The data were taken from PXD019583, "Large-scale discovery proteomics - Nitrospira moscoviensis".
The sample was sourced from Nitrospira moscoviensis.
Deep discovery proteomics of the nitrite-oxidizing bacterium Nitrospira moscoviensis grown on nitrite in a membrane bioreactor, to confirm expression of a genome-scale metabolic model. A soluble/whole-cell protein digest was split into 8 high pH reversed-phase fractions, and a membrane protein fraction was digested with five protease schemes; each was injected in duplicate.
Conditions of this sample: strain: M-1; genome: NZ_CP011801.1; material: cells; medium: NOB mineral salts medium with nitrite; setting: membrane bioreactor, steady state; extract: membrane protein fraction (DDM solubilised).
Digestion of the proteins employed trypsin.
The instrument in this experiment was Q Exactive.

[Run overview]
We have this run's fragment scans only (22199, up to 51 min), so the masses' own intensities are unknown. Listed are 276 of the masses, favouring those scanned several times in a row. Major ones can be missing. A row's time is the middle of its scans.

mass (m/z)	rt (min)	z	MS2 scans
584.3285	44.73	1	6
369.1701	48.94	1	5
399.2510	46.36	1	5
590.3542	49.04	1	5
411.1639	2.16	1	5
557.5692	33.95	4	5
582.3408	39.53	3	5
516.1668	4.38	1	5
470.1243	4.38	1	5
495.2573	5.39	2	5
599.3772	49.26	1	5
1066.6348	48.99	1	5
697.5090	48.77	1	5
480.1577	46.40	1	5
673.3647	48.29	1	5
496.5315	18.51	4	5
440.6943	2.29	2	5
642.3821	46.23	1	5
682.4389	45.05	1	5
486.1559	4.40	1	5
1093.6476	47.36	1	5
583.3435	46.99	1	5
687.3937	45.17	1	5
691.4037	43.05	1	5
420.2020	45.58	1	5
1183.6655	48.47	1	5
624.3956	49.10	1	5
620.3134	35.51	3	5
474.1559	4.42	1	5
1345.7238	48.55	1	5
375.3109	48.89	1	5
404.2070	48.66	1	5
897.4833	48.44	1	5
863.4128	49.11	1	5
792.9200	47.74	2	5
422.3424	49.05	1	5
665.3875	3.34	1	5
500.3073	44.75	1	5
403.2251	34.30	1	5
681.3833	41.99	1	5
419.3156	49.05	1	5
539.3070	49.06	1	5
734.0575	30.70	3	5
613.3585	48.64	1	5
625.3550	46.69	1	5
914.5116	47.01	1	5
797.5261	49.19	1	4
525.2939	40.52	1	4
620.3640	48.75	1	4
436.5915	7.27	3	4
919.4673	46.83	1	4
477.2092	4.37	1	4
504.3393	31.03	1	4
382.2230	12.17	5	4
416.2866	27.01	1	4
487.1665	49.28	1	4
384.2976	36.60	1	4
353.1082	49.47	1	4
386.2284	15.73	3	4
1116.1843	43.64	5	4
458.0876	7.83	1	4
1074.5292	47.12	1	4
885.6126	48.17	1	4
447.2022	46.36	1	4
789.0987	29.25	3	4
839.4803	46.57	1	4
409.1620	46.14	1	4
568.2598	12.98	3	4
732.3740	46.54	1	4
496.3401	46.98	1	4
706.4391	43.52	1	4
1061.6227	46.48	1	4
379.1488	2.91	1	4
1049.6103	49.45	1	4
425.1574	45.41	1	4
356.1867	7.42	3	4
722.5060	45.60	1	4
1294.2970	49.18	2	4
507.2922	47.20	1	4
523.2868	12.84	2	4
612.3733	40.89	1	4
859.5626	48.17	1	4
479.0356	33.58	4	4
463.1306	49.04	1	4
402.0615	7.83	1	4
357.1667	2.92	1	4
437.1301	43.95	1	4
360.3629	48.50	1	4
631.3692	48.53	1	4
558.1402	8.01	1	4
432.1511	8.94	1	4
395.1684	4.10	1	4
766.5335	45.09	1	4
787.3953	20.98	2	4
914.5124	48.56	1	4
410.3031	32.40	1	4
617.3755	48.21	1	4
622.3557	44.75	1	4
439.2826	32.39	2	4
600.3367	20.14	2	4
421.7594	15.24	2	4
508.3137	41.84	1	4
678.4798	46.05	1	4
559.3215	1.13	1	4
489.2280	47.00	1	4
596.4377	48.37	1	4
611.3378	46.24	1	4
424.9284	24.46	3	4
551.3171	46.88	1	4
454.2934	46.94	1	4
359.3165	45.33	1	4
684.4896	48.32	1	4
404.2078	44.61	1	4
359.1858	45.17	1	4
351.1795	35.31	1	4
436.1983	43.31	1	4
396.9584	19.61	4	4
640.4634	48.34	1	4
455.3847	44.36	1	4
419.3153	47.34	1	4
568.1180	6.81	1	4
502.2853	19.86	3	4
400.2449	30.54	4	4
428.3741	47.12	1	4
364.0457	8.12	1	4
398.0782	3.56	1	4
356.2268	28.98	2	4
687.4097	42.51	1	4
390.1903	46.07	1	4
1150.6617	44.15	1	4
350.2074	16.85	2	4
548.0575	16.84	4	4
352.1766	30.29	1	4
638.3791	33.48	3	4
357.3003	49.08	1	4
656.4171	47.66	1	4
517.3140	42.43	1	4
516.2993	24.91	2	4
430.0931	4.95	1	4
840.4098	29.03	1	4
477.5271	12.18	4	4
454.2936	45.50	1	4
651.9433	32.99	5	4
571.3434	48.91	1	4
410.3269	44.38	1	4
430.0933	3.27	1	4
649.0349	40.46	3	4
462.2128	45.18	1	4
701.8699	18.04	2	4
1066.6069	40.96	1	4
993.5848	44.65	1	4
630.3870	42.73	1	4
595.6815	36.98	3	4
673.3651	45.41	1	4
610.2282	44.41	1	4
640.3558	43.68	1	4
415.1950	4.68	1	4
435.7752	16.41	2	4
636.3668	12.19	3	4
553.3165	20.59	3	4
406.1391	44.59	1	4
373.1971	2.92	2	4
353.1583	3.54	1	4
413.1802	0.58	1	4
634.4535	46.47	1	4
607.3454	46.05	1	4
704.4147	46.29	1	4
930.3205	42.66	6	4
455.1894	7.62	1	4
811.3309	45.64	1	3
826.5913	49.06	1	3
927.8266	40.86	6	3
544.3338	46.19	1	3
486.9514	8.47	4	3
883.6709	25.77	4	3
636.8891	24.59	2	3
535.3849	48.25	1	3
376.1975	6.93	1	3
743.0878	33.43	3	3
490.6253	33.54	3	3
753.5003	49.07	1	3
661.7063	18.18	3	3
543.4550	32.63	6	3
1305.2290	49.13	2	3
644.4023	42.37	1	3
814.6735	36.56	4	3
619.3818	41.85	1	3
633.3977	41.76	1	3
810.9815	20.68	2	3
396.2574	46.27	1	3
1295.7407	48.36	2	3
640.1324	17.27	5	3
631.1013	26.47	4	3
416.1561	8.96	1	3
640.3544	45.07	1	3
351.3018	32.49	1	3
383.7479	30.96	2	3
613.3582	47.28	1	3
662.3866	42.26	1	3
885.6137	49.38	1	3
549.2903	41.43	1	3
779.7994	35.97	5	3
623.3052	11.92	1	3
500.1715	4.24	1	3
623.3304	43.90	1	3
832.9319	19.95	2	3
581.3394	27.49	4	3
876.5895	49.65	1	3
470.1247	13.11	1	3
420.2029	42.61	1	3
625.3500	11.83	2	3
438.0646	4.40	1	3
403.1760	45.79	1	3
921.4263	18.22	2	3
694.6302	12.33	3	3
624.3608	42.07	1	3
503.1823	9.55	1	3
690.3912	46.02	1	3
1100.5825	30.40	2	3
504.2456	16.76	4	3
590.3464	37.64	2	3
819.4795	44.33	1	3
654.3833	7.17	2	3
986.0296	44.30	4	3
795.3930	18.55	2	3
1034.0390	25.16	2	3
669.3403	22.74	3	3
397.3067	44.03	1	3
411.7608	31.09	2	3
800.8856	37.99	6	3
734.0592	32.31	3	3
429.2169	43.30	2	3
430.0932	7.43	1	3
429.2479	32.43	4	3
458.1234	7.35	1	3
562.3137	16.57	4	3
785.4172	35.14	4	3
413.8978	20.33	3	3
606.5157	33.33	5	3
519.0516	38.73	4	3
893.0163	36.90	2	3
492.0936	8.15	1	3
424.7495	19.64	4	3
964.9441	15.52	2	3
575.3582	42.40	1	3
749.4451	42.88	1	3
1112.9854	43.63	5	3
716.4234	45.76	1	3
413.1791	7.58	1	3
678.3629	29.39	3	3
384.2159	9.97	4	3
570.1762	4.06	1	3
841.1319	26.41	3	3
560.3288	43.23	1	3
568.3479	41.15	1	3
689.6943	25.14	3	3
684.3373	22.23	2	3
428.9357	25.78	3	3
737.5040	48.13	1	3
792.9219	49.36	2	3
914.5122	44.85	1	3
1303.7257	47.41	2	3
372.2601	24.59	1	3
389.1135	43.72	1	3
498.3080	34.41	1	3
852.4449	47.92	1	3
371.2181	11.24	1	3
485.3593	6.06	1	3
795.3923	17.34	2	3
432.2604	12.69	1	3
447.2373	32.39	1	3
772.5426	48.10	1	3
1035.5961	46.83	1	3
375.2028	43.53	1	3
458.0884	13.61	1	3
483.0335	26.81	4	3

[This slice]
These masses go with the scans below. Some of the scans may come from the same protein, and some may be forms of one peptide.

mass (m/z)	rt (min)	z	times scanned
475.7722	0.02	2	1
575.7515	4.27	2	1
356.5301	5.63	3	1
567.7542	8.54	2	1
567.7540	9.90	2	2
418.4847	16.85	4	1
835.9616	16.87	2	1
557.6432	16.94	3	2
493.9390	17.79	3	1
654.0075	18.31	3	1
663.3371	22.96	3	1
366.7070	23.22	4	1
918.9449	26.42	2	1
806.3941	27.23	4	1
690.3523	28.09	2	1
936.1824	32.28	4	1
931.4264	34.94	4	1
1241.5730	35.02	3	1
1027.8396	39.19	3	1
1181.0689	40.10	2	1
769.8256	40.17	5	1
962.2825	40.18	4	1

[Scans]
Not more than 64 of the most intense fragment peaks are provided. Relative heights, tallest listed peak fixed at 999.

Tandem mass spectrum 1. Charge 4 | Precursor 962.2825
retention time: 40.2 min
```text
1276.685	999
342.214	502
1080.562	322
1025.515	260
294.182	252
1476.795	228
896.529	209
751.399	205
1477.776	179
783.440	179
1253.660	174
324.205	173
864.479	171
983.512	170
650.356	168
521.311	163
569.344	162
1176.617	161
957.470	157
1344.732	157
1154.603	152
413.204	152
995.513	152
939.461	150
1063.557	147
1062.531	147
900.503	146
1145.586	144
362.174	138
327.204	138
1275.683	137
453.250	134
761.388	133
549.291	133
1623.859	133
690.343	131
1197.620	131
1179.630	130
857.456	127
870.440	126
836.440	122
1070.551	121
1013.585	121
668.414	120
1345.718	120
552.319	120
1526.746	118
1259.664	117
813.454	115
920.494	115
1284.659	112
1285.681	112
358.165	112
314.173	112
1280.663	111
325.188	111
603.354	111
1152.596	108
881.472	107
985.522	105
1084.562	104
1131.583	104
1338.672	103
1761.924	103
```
Best hit: NKVQVVDLKFVDLIGTWQHFSIPVSELTENLFK isolated at M+2
Assignment confidence: 90%
Interpreted peaks: 294.18 (y2), 314.17 (int. VVD), 324.21 (b3-H2O), 325.19 (b3-NH3), 327.20 (int. VQV), 342.21 (b3), 362.17 (int. FVD), 413.20 (int. PVSE), 453.25 (b4-NH3), 521.31 (y4), 552.32 (b5-NH3), 569.34 (b5), 650.36 (y5), 668.41 (b6), 751.40 (y6), 783.44 (b7), 864.48 (y7), 896.53 (b8), 983.51 (y25^3), 1080.56 (y9), 1179.63 (y10), 1259.66 (y11-NH3), 1275.68 (b22-H2O^2), 1276.69 (y11), 1476.80 (y13), 1623.86 (y14)

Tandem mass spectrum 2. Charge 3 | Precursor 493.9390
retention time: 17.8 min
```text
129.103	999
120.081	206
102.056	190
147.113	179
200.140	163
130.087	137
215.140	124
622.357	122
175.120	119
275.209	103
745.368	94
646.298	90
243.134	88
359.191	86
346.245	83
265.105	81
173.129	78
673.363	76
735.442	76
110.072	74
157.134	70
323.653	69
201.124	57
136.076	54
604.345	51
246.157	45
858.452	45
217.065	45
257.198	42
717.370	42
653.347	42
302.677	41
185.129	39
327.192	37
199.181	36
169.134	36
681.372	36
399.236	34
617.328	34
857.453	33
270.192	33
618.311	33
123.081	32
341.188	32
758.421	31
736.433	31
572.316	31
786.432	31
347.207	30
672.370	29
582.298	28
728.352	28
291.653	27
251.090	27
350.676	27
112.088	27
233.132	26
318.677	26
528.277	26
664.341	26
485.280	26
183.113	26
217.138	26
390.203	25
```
Best hit: M(ox)NVREVLEFAKK
Assignment confidence: 99%
Interpreted peaks: 102.06 (imm(E)), 112.09 (imm(R-NH3)), 120.08 (imm(F)), 129.10 (y1-H2O), 130.09 (y1-NH3), 147.11 (y1), 257.20 (y2-H2O), 275.21 (y2), 302.68 (y5-H2O^2), 323.65 (b5^2), 346.25 (y3), 347.21 (int. FAK), 390.20 (int. LEF), 582.30 (b5-CH4SO), 604.35 (y5-H2O), 622.36 (y5), 646.30 (b5), 681.37 (b6-CH4SO), 717.37 (a6), 735.44 (y6), 745.37 (b6), 858.45 (b7)

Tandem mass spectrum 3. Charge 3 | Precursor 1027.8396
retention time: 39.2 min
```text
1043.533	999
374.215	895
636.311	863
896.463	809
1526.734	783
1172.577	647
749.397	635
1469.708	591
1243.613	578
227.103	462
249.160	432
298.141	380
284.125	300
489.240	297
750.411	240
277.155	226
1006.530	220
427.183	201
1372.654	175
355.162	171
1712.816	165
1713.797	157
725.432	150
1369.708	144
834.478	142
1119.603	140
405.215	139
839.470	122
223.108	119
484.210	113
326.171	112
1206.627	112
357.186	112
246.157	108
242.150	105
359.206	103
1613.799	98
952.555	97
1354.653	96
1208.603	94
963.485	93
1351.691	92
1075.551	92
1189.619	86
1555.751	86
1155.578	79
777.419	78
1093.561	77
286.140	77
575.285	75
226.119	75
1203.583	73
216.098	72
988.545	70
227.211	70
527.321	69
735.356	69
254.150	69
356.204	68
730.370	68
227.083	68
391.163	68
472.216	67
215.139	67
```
Best hit: YLQSTKLGDISYWGPEAEFFIFDQAR
Assignment confidence: 99%
Interpreted peaks: 216.10 (int. QS), 227.10 (int. PE), 242.15 (int. LQ), 246.16 (y2), 249.16 (a2), 277.16 (b2), 284.13 (int. GPE), 286.14 (int. LGD), 298.14 (int. PEA), 355.16 (int. GPEA), 356.20 (y3-H2O), 357.19 (y3-NH3), 374.22 (y3), 391.16 (int. FDQ), 405.22 (b3), 427.18 (int. PEAE), 472.22 (y4-NH3), 489.24 (y4), 575.29 (b5-H2O), 636.31 (y5), 735.36 (y12^2), 749.40 (y6), 834.48 (b7), 896.46 (y7), 1006.53 (b9), 1043.53 (y8), 1119.60 (b10), 1172.58 (y9), 1189.62 (b11-NH3), 1206.63 (b11), 1243.61 (y10), 1351.69 (b12-H2O), 1354.65 (b23^2), 1369.71 (b12), 1372.65 (y11), 1469.71 (y12), 1526.73 (y13), 1712.82 (y14)

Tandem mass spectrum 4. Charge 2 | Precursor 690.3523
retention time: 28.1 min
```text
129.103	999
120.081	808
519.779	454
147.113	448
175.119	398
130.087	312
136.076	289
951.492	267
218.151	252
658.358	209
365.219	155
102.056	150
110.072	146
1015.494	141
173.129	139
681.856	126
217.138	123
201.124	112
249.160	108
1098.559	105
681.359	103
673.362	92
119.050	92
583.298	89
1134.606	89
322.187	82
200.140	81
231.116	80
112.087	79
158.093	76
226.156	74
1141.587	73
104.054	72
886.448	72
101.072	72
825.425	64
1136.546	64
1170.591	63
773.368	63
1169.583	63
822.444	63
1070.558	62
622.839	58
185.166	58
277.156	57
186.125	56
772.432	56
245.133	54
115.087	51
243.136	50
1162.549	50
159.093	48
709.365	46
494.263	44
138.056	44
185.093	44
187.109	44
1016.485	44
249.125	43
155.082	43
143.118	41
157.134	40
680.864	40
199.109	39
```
Best hit: (fo)-M(ox)NVREVLEFAK
Assignment confidence: 80%
Interpreted peaks: 102.06 (imm(E)), 104.05 (imm(M)), 112.09 (imm(R-NH3)), 120.08 (imm(F)), 129.10 (y1-H2O), 130.09 (y1-NH3), 147.11 (y1), 200.14 (y2-H2O), 201.12 (y2-NH3), 218.15 (y2), 365.22 (y3), 494.26 (y4), 658.36 (p-CH4SO^2), 681.36 (p-H2O^2), 681.86 (p-H2O^2+i), 709.37 (b6-CH4SO), 773.37 (b6), 822.44 (b7-CH4SO), 886.45 (b7), 951.49 (b8-CH4SO), 1015.49 (b8), 1098.56 (b9-CH4SO), 1162.55 (b9)

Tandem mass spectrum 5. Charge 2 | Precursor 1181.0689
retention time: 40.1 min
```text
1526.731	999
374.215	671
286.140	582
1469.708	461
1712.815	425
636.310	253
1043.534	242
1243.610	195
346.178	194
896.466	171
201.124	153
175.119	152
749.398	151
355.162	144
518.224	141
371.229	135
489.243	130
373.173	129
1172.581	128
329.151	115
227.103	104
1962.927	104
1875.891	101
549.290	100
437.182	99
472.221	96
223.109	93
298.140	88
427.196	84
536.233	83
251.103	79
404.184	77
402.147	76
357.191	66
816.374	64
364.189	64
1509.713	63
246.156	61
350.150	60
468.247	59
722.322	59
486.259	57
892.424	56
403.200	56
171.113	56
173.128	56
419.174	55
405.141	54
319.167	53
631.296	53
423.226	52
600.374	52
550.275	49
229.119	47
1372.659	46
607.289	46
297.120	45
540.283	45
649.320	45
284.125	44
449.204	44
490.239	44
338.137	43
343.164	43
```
Compared with scan 3, the neutral mass is about 720.37 Da lighter. Recurring here: that scan's y7, y8, y9, y10, y11, y12, y13 and y14. Shifted by that mass: that scan's b11 to 486.26 (b5 here), b12 to 649.32 (b6 here).
Best hit: LGDISYWGPEAEFFIFDQAR
Assignment confidence: 99%
Interpreted peaks: 171.11 (b2), 173.13 (int. IS-CO), 175.12 (y1), 201.12 (int. IS), 223.11 (int. SY-CO), 227.10 (int. PE), 229.12 (int. DI), 246.16 (y2), 251.10 (int. SY), 284.13 (int. GPE), 286.14 (b3), 298.14 (int. PEA), 346.18 (int. ISY-H2O), 350.15 (int. YW), 355.16 (int. GPEA), 357.19 (y3-NH3), 364.19 (int. ISY), 373.17 (int. GDIS), 374.22 (y3), 419.17 (int. SYW-H2O), 437.18 (int. SYW), 468.25 (b5-H2O), 472.22 (y4-NH3), 486.26 (b5), 489.24 (y4), 636.31 (y5), 649.32 (b6), 749.40 (y6), 892.42 (b8), 896.47 (y7), 1043.53 (y8), 1172.58 (y9), 1243.61 (y10), 1372.66 (y11), 1469.71 (y12), 1509.71 (y13-NH3), 1526.73 (y13), 1712.82 (y14), 1875.89 (y15), 1962.93 (y16)

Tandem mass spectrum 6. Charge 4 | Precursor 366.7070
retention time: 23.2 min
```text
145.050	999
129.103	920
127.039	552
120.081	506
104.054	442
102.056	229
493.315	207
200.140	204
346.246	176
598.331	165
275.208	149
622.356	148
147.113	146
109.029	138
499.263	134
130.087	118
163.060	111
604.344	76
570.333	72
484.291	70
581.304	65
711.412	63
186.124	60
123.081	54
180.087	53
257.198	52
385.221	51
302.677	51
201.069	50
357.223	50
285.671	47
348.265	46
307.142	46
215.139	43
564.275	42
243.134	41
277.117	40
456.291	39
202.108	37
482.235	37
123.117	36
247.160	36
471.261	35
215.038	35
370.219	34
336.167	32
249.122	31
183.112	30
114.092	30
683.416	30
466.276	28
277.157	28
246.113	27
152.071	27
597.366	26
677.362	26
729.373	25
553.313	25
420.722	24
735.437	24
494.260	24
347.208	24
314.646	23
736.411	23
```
Relative to scan 2, the neutral mass is about 16.00 Da lighter. The peaks in common include that scan's y1, y2, y3, y5 and y6. Moved by the same mass: scan 2's b6 to 729.37.
Best hit: MNVREVLEFAKK
Assignment confidence: 99%
Interpreted peaks: 102.06 (imm(E)), 104.05 (imm(M)), 120.08 (imm(F)), 129.10 (y1-H2O), 130.09 (y1-NH3), 147.11 (y1), 247.16 (y4^2), 257.20 (y2-H2O), 275.21 (y2), 302.68 (y5-H2O^2), 307.14 (b5-NH3^2), 346.25 (y3), 347.21 (int. FAK), 370.22 (int. NVR), 385.22 (int. VRE), 484.29 (int. VREV), 493.32 (y4), 499.26 (int. NVRE), 604.34 (y5-H2O), 622.36 (y5), 729.37 (b6), 735.44 (y6)

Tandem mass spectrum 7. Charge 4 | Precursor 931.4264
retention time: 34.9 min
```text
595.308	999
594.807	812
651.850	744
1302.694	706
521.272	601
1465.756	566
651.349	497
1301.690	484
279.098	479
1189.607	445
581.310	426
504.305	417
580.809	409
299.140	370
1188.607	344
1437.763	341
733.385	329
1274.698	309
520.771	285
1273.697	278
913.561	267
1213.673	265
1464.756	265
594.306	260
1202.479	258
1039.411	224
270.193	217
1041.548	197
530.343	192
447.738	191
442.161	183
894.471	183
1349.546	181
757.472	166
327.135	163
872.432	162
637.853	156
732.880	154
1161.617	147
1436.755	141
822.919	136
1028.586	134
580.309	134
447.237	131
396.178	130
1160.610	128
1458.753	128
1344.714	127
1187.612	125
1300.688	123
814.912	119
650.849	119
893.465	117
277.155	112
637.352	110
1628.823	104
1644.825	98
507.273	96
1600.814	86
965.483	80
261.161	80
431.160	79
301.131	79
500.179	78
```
Best hit: YDQTSHSGYYFIDSEEGVWNMGQDGVNLGGKIR
Assignment confidence: 90%
Interpreted peaks: 279.10 (b2), 530.34 (y5), 757.47 (y7), 822.92 (y15^2), 913.56 (y9), 965.48 (y18^2), 1028.59 (y10), 1039.41 (b9), 1202.48 (b10), 1213.67 (y12), 1344.71 (y13), 1349.55 (b11), 1458.75 (y14), 1644.83 (y15)
Further peaks fit a co-eluting peptide: LRPHPYEFFLYYDV (2+, m/z 929.96): 270.19 (b2), 396.18 (y3), 504.31 (b4), 893.47 (b7), 1300.69 (b10)

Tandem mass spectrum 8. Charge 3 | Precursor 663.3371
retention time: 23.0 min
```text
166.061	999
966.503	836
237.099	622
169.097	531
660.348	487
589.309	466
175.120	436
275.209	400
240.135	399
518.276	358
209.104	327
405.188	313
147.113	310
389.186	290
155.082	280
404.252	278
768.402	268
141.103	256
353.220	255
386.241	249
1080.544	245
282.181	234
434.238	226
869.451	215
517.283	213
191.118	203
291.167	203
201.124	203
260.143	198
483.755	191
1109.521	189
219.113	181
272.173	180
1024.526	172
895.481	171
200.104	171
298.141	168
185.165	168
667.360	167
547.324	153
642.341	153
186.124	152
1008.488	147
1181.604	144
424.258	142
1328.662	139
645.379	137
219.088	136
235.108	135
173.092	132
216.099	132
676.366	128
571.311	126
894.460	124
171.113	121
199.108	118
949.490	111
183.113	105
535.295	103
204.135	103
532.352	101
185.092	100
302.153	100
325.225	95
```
Best hit: (fo)-HAPALAAFTNPTTNSYKR
Assignment confidence: 90%
Interpreted peaks: 141.10 (int. AP-CO), 166.06 (b1), 169.10 (int. AP), 171.11 (int. PT-CO), 175.12 (y1), 191.12 (int. AF-CO), 199.11 (int. PT), 209.10 (a2), 216.10 (int. TN), 219.09 (b2-H2O), 219.11 (int. AF), 237.10 (b2), 240.14 (int. APA), 282.18 (int. PAL), 353.22 (int. APAL), 405.19 (b4), 424.26 (int. PALAA), 483.76 (y8^2), 518.28 (b5), 535.30 (y4-H2O), 589.31 (b6), 642.34 (b7-H2O), 660.35 (b7), 667.36 (y5), 768.40 (y6), 869.45 (y7), 966.50 (y8), 1080.54 (y9), 1181.60 (y10), 1328.66 (y11)

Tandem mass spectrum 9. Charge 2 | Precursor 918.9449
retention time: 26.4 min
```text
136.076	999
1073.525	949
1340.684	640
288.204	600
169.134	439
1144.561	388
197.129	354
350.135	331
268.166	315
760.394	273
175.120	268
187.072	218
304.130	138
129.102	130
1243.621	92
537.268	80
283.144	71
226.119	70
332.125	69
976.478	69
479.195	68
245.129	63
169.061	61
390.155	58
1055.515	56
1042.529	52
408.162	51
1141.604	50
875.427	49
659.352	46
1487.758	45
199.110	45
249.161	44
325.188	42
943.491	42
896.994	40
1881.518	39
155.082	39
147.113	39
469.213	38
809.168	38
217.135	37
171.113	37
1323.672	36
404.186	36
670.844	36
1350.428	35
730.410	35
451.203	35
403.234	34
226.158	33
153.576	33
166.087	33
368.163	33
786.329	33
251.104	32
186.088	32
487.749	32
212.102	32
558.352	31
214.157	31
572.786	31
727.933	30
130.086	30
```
Best hit: EGYFPVAPTDTQQDIR
Assignment confidence: 99%
Interpreted peaks: 136.08 (imm(Y)), 169.06 (b2-H2O), 169.13 (int. PV-CO), 171.11 (int. VA), 175.12 (y1), 187.07 (b2), 197.13 (int. PV), 199.11 (int. PT), 217.14 (int. FP-CO), 245.13 (int. FP), 268.17 (int. PVA), 288.20 (y2), 332.13 (b3-H2O), 350.14 (b3), 368.16 (int. GYF), 403.23 (y3), 479.20 (b4-H2O), 537.27 (y9^2), 572.79 (y10^2), 659.35 (y5), 670.84 (y12^2), 760.39 (y6), 875.43 (y7), 976.48 (y8), 1055.52 (y9-H2O), 1073.53 (y9), 1144.56 (y10), 1243.62 (y11), 1323.67 (y12-NH3), 1340.68 (y12), 1487.76 (y13)

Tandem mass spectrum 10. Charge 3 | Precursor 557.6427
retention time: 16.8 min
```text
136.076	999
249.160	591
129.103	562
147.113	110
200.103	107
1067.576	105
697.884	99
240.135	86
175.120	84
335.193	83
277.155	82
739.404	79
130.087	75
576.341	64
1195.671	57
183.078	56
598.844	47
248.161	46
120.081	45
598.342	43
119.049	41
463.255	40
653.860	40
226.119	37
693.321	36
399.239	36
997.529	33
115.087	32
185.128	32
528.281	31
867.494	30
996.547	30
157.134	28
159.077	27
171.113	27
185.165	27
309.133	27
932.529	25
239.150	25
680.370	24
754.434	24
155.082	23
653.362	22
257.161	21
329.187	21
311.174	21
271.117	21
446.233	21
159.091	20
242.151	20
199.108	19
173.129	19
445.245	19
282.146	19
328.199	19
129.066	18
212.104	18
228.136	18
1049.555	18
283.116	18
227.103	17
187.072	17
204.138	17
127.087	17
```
Best hit: YIAQKAEKYLQSTK
Assignment confidence: 99%
Interpreted peaks: 129.10 (y1-H2O), 130.09 (y1-NH3), 136.08 (imm(Y)), 147.11 (y1), 157.13 (int. IA-CO), 185.13 (int. IA), 200.10 (int. AQ), 242.15 (int. LQ), 248.16 (y2), 249.16 (a2), 257.16 (int. QK), 277.16 (b2), 328.20 (int. AQK), 329.19 (b6-H2O^2), 335.19 (y3), 399.24 (int. AQKA), 445.25 (y4-H2O), 446.23 (y4-NH3), 463.26 (y4), 576.34 (y5), 598.34 (y10^2), 598.84 (y10^2+i), 653.36 (y11-H2O^2), 653.86 (y11-NH3^2), 697.88 (y12^2), 739.40 (y6), 754.43 (y13^2), 867.49 (y7), 932.53 (b8), 996.55 (y8), 1049.56 (y9-H2O), 1067.58 (y9), 1195.67 (y10)

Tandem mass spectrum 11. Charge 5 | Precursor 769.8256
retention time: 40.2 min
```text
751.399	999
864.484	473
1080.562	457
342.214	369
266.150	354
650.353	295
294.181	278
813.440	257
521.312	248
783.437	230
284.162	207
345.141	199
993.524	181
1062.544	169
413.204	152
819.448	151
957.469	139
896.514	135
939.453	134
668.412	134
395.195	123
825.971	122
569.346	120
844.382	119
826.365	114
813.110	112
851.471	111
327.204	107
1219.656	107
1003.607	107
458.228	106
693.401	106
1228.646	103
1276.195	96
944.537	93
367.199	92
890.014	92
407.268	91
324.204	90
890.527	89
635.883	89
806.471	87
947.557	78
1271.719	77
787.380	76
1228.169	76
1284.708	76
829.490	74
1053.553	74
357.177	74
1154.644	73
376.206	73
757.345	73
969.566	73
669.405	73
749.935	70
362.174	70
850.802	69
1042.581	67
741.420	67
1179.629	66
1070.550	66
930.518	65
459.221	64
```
Best hit: NKVQVVDLKFVDLIGTWQHFSIPVSELTENLFK isolated at M+1
Assignment confidence: 99%
Interpreted peaks: 266.15 (int. PVS-H2O), 284.16 (int. PVS), 294.18 (y2), 324.20 (b3-H2O), 327.20 (int. VQV), 342.21 (b3), 345.14 (int. TEN), 357.18 (int. ENL), 362.17 (int. FVD), 367.20 (y6-H2O^2), 376.21 (y6^2), 407.27 (y3), 413.20 (int. PVSE), 458.23 (int. LTEN), 521.31 (y4), 569.35 (b5), 635.88 (b11^2), 650.35 (y5), 668.41 (b6), 693.40 (b12^2), 741.42 (b13-NH3^2), 749.94 (b13^2), 751.40 (y6), 783.44 (b7), 806.47 (b14^2), 825.97 (b15-H2O^2), 864.48 (y7), 896.51 (b8), 993.52 (y8), 1042.58 (b18^2), 1062.54 (y9-H2O), 1080.56 (y9), 1154.64 (b10-NH3), 1179.63 (y10), 1219.66 (b21-NH3^2), 1228.17 (b21^2), 1276.20 (b22-NH3^2), 1284.71 (b22^2)

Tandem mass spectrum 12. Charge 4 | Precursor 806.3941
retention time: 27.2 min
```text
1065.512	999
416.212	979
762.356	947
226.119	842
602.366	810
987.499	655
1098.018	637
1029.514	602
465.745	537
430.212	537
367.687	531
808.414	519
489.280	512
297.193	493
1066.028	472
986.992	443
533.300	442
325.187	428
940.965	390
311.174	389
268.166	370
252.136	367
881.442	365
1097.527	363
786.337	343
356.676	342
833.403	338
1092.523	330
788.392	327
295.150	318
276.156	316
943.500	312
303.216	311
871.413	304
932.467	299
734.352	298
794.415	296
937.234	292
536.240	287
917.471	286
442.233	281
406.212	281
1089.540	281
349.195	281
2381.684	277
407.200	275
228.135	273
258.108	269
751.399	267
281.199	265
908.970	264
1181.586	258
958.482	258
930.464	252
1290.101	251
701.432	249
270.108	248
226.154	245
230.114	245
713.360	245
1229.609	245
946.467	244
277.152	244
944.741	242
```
Best hit: HKEGYFPVAPTDTQQDIRTEM(ox)ILEMEK
Assignment confidence: 90%
Interpreted peaks: 276.16 (y2), 407.20 (y3), 430.21 (b7^2), 536.24 (y4), 762.36 (b6), 881.44 (y14-H2O^2), 940.97 (y15^2), 958.48 (b8), 1029.51 (b9), 1097.53 (y18^2)

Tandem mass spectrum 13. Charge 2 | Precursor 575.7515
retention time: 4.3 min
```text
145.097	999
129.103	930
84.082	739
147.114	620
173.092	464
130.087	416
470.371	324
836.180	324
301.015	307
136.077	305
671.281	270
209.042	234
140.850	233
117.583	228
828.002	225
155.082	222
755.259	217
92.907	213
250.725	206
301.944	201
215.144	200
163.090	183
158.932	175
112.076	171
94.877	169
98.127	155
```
Best hit: TADKM(ox)M(ox)MYK
Assignment confidence: 45%
Also possible: TADKM(ox)MM(ox)YK [25%]; TADKMM(ox)M(ox)YK [20%]
Positional isomers that this scan does not fully resolve.
Interpreted peaks, taking the likeliest candidate: 84.08 (imm(K-NH3)), 129.10 (y1-H2O), 130.09 (y1-NH3), 136.08 (imm(Y)), 145.10 (a2), 147.11 (y1), 155.08 (b2-H2O), 173.09 (b2)

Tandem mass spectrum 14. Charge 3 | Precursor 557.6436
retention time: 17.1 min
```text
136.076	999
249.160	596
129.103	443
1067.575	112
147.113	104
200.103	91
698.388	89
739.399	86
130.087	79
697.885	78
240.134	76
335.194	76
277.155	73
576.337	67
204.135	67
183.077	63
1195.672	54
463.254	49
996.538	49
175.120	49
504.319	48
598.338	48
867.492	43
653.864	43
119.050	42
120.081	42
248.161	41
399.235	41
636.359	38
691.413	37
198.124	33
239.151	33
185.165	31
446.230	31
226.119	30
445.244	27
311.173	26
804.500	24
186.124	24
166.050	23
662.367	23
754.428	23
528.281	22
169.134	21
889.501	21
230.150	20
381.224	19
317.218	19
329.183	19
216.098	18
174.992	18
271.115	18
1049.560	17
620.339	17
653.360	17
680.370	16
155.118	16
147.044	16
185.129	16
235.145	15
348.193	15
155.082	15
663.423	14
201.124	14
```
Same precursor as scan 10 and at about the same time. Shared peaks include that scan's y6, y7, y8, y9, y10, y10^2, y12^2 and y13^2.
Best hit: YIAQKAEKYLQSTK
Assignment confidence: 99%
Interpreted peaks: 129.10 (y1-H2O), 130.09 (y1-NH3), 136.08 (imm(Y)), 147.11 (y1), 185.13 (int. IA), 200.10 (int. AQ), 216.10 (int. QS), 230.15 (y2-H2O), 248.16 (y2), 249.16 (a2), 277.16 (b2), 311.17 (int. KAE-H2O), 329.18 (int. KAE), 335.19 (y3), 348.19 (b3), 399.24 (int. AQKA), 445.24 (y4-H2O), 446.23 (y4-NH3), 463.25 (y4), 576.34 (y5), 598.34 (y10^2), 653.36 (y11-H2O^2), 662.37 (y11^2), 697.89 (y12^2), 698.39 (y12^2+i), 739.40 (y6), 754.43 (y13^2), 867.49 (y7), 996.54 (y8), 1049.56 (y9-H2O), 1067.58 (y9), 1195.67 (y10)

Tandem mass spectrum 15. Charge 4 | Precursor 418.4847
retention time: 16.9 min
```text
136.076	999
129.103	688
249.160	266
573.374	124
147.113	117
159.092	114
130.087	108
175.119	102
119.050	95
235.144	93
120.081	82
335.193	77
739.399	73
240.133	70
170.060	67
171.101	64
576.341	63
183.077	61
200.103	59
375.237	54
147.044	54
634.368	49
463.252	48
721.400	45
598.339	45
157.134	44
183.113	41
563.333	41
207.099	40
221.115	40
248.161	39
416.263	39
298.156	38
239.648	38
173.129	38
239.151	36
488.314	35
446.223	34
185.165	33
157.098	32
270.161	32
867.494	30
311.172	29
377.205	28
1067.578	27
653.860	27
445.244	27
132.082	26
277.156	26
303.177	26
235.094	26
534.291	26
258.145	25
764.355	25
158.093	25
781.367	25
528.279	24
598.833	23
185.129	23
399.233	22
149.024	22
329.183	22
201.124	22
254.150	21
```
Same neutral mass as scan 14, at another charge and at about the same time. Shared peaks include that scan's y2, y3, y4, y5, y6, y7, y9 and y10^2.
Best hit: YIAQKAEKYLQSTK
Assignment confidence: 99%
Interpreted peaks: 129.10 (y1-H2O), 130.09 (y1-NH3), 136.08 (imm(Y)), 147.11 (y1), 157.13 (int. IA-CO), 185.13 (int. IA), 200.10 (int. AQ), 240.13 (int. EK-H2O), 248.16 (y2), 249.16 (a2), 258.15 (int. EK), 277.16 (b2), 311.17 (int. KAE-H2O), 329.18 (int. KAE), 335.19 (y3), 399.23 (y10^3), 445.24 (y4-H2O), 446.22 (y4-NH3), 463.25 (y4), 534.29 (y9^2), 576.34 (y5), 598.34 (y10^2), 653.86 (y11-NH3^2), 739.40 (y6), 867.49 (y7), 1067.58 (y9)

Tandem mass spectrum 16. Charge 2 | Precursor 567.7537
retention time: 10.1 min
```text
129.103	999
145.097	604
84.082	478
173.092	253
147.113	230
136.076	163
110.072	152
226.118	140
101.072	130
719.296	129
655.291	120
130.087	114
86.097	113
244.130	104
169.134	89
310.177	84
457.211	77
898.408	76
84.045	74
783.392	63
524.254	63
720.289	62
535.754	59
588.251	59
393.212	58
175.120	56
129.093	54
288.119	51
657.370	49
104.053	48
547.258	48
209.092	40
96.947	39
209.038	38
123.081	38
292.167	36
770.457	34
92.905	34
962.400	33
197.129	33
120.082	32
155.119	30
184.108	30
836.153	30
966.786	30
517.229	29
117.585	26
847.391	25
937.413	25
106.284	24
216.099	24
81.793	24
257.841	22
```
Best hit: TADKMMM(ox)YK
Assignment confidence: 95%
Interpreted peaks: 84.08 (imm(K-NH3)), 104.05 (imm(M)), 129.10 (y1-H2O), 130.09 (y1-NH3), 136.08 (imm(Y)), 145.10 (a2), 147.11 (y1), 173.09 (b2), 288.12 (b3), 292.17 (y2-H2O), 310.18 (y2), 393.21 (y3-CH4SO), 457.21 (y3), 517.23 (y8^2), 524.25 (y4-CH4SO), 535.75 (p-CH4SO^2), 547.26 (b5), 588.25 (y4), 655.29 (y5-CH4SO), 719.30 (y5), 783.39 (y6-CH4SO), 847.39 (y6), 962.40 (y7)

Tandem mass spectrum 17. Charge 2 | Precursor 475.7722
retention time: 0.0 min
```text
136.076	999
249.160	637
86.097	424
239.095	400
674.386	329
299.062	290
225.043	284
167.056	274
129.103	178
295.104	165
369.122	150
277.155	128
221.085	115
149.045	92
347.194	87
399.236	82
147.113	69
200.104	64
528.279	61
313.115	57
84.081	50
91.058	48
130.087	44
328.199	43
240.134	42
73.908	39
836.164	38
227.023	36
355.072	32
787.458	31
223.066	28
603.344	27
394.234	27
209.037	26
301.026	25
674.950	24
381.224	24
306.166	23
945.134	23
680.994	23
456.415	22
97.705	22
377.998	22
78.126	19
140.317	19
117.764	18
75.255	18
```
Against scan 10, this peptide measures about 720.38 Da lighter. Recurring here: that scan's b2 and y1. Moved by the same mass: scan 10's y9 to 347.19 (y3 here).
Best hit: YIAQKAEK
Assignment confidence: 98%
Interpreted peaks: 84.08 (imm(K-NH3)), 86.10 (imm(L/I)), 129.10 (y1-H2O), 130.09 (y1-NH3), 136.08 (imm(Y)), 147.11 (y1), 200.10 (int. AQ), 249.16 (a2), 277.16 (b2), 328.20 (int. AQK), 347.19 (y3), 394.23 (y7^2), 399.24 (int. AQKA), 603.34 (y5), 674.39 (y6), 787.46 (y7)

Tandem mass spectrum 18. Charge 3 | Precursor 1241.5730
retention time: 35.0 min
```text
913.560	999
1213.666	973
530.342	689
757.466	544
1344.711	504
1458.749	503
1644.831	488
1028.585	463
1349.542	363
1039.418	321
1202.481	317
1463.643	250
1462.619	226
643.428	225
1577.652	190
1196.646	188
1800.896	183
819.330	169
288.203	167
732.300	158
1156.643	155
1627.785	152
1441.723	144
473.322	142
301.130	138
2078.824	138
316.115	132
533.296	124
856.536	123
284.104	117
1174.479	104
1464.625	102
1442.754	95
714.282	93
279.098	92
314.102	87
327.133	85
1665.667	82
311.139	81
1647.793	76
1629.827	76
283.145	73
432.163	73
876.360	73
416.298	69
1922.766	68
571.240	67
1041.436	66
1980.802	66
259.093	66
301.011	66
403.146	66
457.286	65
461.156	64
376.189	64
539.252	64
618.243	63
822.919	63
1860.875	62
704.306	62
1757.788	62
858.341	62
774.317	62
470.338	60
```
Same neutral mass as scan 7, at another charge and at about the same time. The peaks in common include scan 7's y7, y9, y10, y12, y13, y14, y15 and y15^2.
Best hit: YDQTSHSGYYFIDSEEGVWNMGQDGVNLGGKIR
Assignment confidence: 99%
Interpreted peaks: 259.09 (int. EE), 279.10 (b2), 283.15 (int. YF-CO), 288.20 (y2), 301.13 (int. WN), 311.14 (int. YF), 316.12 (int. EEG), 327.13 (int. YY), 376.19 (int. FID), 403.15 (int. SEEG), 416.30 (y3), 457.29 (y9^2), 473.32 (y4), 530.34 (y5), 539.25 (int. YFID), 643.43 (y6), 704.31 (a6), 714.28 (b6-H2O), 732.30 (b6), 757.47 (y7), 819.33 (b7), 822.92 (y15^2), 856.54 (y8), 858.34 (b8-H2O), 876.36 (b8), 913.56 (y9), 1028.59 (y10), 1039.42 (b9), 1156.64 (y11), 1174.48 (a10), 1196.65 (y12-NH3), 1202.48 (b10), 1213.67 (y12), 1344.71 (y13), 1349.54 (b11), 1441.72 (y14-NH3), 1458.75 (y14), 1462.62 (b12), 1577.65 (b13), 1627.79 (y15-NH3), 1644.83 (y15), 1800.90 (y17), 1922.77 (b16)

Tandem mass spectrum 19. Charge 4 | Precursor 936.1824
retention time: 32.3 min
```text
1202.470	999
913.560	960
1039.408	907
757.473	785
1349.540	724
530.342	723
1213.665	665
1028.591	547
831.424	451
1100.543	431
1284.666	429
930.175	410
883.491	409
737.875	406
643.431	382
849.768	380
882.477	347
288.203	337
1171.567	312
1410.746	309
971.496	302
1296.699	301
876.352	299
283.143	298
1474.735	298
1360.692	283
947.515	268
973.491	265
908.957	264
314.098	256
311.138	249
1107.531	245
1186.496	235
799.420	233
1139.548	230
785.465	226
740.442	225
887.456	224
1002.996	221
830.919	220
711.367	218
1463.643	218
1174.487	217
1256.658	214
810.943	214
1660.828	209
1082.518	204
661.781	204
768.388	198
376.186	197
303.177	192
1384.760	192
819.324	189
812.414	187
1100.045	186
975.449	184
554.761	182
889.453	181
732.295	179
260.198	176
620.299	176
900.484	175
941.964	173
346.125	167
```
Best hit: YDQTSHSGYYFIDSEEGVWNM(ox)GQDGVNLGGKIR isolated at M+3
Assignment confidence: 99%
Interpreted peaks: 283.14 (int. YF-CO), 288.20 (y2), 311.14 (int. YF), 346.13 (int. SEE), 376.19 (int. FID), 530.34 (y5), 643.43 (y6), 732.30 (b6), 737.88 (y14^2), 740.44 (y7-NH3), 757.47 (y7), 819.32 (b7), 830.92 (y15^2), 831.42 (y15^2+i), 876.35 (b8), 908.96 (y17^2), 913.56 (y9), 973.49 (y18^2), 1028.59 (y10), 1039.41 (b9), 1174.49 (a10), 1202.47 (b10), 1213.67 (y12), 1296.70 (y13-CH4SO), 1349.54 (b11), 1360.69 (y13), 1410.75 (y14-CH4SO), 1474.74 (y14), 1660.83 (y15)

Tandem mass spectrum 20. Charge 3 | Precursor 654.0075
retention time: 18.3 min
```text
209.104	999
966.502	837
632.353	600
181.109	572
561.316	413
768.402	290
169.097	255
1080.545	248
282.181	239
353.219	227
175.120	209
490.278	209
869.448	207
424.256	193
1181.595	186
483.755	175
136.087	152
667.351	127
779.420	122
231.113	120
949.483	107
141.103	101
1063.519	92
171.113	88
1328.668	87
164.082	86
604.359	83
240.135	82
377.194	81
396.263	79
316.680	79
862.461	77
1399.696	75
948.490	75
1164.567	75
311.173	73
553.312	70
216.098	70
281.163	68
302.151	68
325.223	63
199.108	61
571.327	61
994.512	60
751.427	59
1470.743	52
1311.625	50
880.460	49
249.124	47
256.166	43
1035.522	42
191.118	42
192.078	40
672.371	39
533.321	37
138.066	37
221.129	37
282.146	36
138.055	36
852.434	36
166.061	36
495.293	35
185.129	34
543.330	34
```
Relative to scan 8, this peptide measures about 27.99 Da lighter. Shared peaks include that scan's y5, y6, y7, y8, y8^2, y9, y10 and y11. Moved by the same mass: that scan's b2 to 209.10, b4 to 377.19, b5 to 490.28, b6 to 561.32, b7 to 632.35.
Best hit: HAPALAAFTNPTTNSYKR
Assignment confidence: 99%
Interpreted peaks: 141.10 (int. AP-CO), 169.10 (int. AP), 171.11 (int. PT-CO), 175.12 (y1), 181.11 (a2), 185.13 (int. AL), 199.11 (int. PT), 209.10 (b2), 216.10 (int. TN), 221.13 (int. FT-CO), 231.11 (int. FT-H2O), 240.14 (int. APA), 249.12 (int. FT), 256.17 (int. ALA), 281.16 (b6^2), 282.18 (int. PAL), 316.68 (b7^2), 353.22 (int. APAL), 377.19 (b4), 424.26 (int. PALAA), 483.76 (y8^2), 490.28 (b5), 533.32 (a6), 553.31 (y4), 561.32 (b6), 571.33 (int. PALAAF), 604.36 (a7), 632.35 (b7), 667.35 (y5), 751.43 (a8), 768.40 (y6), 779.42 (b8), 862.46 (b9-H2O), 869.45 (y7), 948.49 (y8-H2O), 949.48 (y8-NH3), 966.50 (y8), 994.51 (b10), 1063.52 (y9-NH3), 1080.55 (y9), 1164.57 (y10-NH3), 1181.60 (y10), 1311.63 (y11-NH3), 1328.67 (y11), 1399.70 (y12), 1470.74 (y13)

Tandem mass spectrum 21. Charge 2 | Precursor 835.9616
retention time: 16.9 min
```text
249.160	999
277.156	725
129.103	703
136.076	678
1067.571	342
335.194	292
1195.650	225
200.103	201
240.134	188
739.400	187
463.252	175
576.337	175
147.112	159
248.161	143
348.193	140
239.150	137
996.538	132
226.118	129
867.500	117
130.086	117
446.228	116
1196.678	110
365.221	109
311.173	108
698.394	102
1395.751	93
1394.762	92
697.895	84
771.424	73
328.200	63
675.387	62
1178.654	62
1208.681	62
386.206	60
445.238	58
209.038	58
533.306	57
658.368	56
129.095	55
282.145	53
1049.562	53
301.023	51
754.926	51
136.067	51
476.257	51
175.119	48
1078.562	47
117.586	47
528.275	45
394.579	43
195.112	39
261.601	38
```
The same neutral mass as scan 14, at another charge and at about the same time. Shared peaks include scan 14's y4, y5, y6, y7, y8, y9, y10 and y12^2.
Best hit: YIAQKAEKYLQSTK
Assignment confidence: 99%
Interpreted peaks: 129.10 (y1-H2O), 130.09 (y1-NH3), 136.08 (imm(Y)), 147.11 (y1), 200.10 (int. AQ), 248.16 (y2), 249.16 (a2), 277.16 (b2), 328.20 (int. AQK), 335.19 (y3), 348.19 (b3), 445.24 (y4-H2O), 446.23 (y4-NH3), 463.25 (y4), 476.26 (b4), 533.31 (int. KYLQ), 576.34 (y5), 658.37 (b6-NH3), 675.39 (b6), 697.90 (y12^2), 698.39 (y12^2+i), 739.40 (y6), 867.50 (y7), 996.54 (y8), 1049.56 (y9-H2O), 1067.57 (y9), 1078.56 (b9-NH3), 1178.65 (y10-NH3), 1195.65 (y10), 1208.68 (b10), 1394.76 (y12)

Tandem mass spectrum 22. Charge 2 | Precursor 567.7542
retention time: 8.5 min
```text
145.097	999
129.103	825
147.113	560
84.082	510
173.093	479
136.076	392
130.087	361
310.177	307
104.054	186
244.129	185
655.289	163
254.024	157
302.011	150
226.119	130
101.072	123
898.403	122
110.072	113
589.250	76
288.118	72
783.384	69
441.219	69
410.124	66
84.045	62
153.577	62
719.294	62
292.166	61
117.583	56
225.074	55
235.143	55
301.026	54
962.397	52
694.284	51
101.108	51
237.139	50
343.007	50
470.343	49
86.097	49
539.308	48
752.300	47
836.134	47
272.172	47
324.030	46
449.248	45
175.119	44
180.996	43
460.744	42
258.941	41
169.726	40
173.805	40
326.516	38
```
Same precursor as scan 16, but 2 min earlier. A modification may sit on another residue here, which would move the fragments between the two sites. Recurring here: scan 16's b2, b3, y1, y2 and y5.
Best hit: TADKM(ox)MMYK
Assignment confidence: 55%
Also possible: TADKMM(ox)MYK [45%]
Positional isomers that this scan does not fully resolve.
Interpreted peaks, taking the likeliest candidate: 84.08 (imm(K-NH3)), 101.11 (imm(K)), 104.05 (imm(M)), 129.10 (y1-H2O), 130.09 (y1-NH3), 136.08 (imm(Y)), 145.10 (a2), 147.11 (y1), 173.09 (b2), 244.13 (int. DK), 288.12 (b3), 292.17 (y2-H2O), 310.18 (y2), 410.12 (int. M(ox)MM), 441.22 (y3), 694.28 (b6), 719.29 (y5)

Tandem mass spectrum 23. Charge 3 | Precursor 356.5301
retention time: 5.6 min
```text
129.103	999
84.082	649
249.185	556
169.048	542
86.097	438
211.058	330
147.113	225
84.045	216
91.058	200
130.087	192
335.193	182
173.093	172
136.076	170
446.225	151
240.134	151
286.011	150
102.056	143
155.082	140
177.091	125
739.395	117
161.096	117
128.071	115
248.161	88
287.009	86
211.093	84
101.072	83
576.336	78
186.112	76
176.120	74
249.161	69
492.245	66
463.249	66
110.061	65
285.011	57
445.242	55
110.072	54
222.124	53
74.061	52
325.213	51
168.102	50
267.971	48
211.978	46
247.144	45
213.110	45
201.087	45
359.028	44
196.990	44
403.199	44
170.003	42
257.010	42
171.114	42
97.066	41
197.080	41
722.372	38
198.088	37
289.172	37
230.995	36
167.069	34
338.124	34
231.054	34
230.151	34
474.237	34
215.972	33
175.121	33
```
Relative to scan 10, this peptide measures about 603.34 Da lighter. The peaks in common include that scan's y1, y2, y3, y4, y5 and y6.
Best hit: AEKYLQSTK
Assignment confidence: 99%
Interpreted peaks: 74.06 (y1^2), 84.05 (imm(E-H2O)), 84.08 (imm(K-NH3)), 86.10 (imm(L/I)), 101.07 (imm(Q)), 102.06 (imm(E)), 129.10 (y1-H2O), 130.09 (y1-NH3), 136.08 (imm(Y)), 147.11 (y1), 168.10 (y3^2), 173.09 (a2), 201.09 (b2), 230.15 (y2-H2O), 248.16 (y2), 335.19 (y3), 445.24 (y4-H2O), 446.23 (y4-NH3), 463.25 (y4), 474.24 (b4-H2O), 492.25 (b4), 576.34 (y5), 722.37 (y6-NH3), 739.40 (y6)

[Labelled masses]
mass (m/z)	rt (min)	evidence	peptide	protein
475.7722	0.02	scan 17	YIAQKAEK	glnA
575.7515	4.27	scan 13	TADKM(ox)M(ox)MYK (site uncertain)	glnA
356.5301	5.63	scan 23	AEKYLQSTK	glnA
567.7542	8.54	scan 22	TADKM(ox)MMYK (site uncertain)	glnA
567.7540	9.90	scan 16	TADKMMM(ox)YK	glnA
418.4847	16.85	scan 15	YIAQKAEKYLQSTK	glnA
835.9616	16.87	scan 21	YIAQKAEKYLQSTK	glnA
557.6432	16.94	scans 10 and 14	YIAQKAEKYLQSTK	glnA
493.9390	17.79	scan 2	M(ox)NVREVLEFAKK	glnA
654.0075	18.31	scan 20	HAPALAAFTNPTTNSYKR	glnA
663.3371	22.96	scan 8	(fo)-HAPALAAFTNPTTNSYKR	glnA
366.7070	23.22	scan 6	MNVREVLEFAKK	glnA
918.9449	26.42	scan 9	EGYFPVAPTDTQQDIR	glnA
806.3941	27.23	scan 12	HKEGYFPVAPTDTQQDIRTEM(ox)ILEMEK	glnA
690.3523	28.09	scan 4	(fo)-M(ox)NVREVLEFAK (uncertain)	glnA, if the peptide is right
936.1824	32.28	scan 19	YDQTSHSGYYFIDSEEGVWNM(ox)GQDGVNLGGKIR isolated at M+3	glnA
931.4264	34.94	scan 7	YDQTSHSGYYFIDSEEGVWNMGQDGVNLGGKIR	glnA
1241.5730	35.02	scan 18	YDQTSHSGYYFIDSEEGVWNMGQDGVNLGGKIR	glnA
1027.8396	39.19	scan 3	YLQSTKLGDISYWGPEAEFFIFDQAR	glnA
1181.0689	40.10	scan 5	LGDISYWGPEAEFFIFDQAR	glnA
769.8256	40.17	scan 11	NKVQVVDLKFVDLIGTWQHFSIPVSELTENLFK isolated at M+1	glnA
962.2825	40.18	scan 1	NKVQVVDLKFVDLIGTWQHFSIPVSELTENLFK isolated at M+2	glnA

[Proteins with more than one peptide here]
- Scans 1, 2, 3, 5, 6, 7, 8, 9, 10, 11, 12, 13, 14, 15, 16, 17, 18, 19, 20, 21, 22 and 23: 12 peptides of Glutamine synthetase (glnA, A0A0K2G9R8). These scans cover residues 1-45, 107-200, 230-238 and 303-320 of its 469 residues. Scan 4 may belong here too.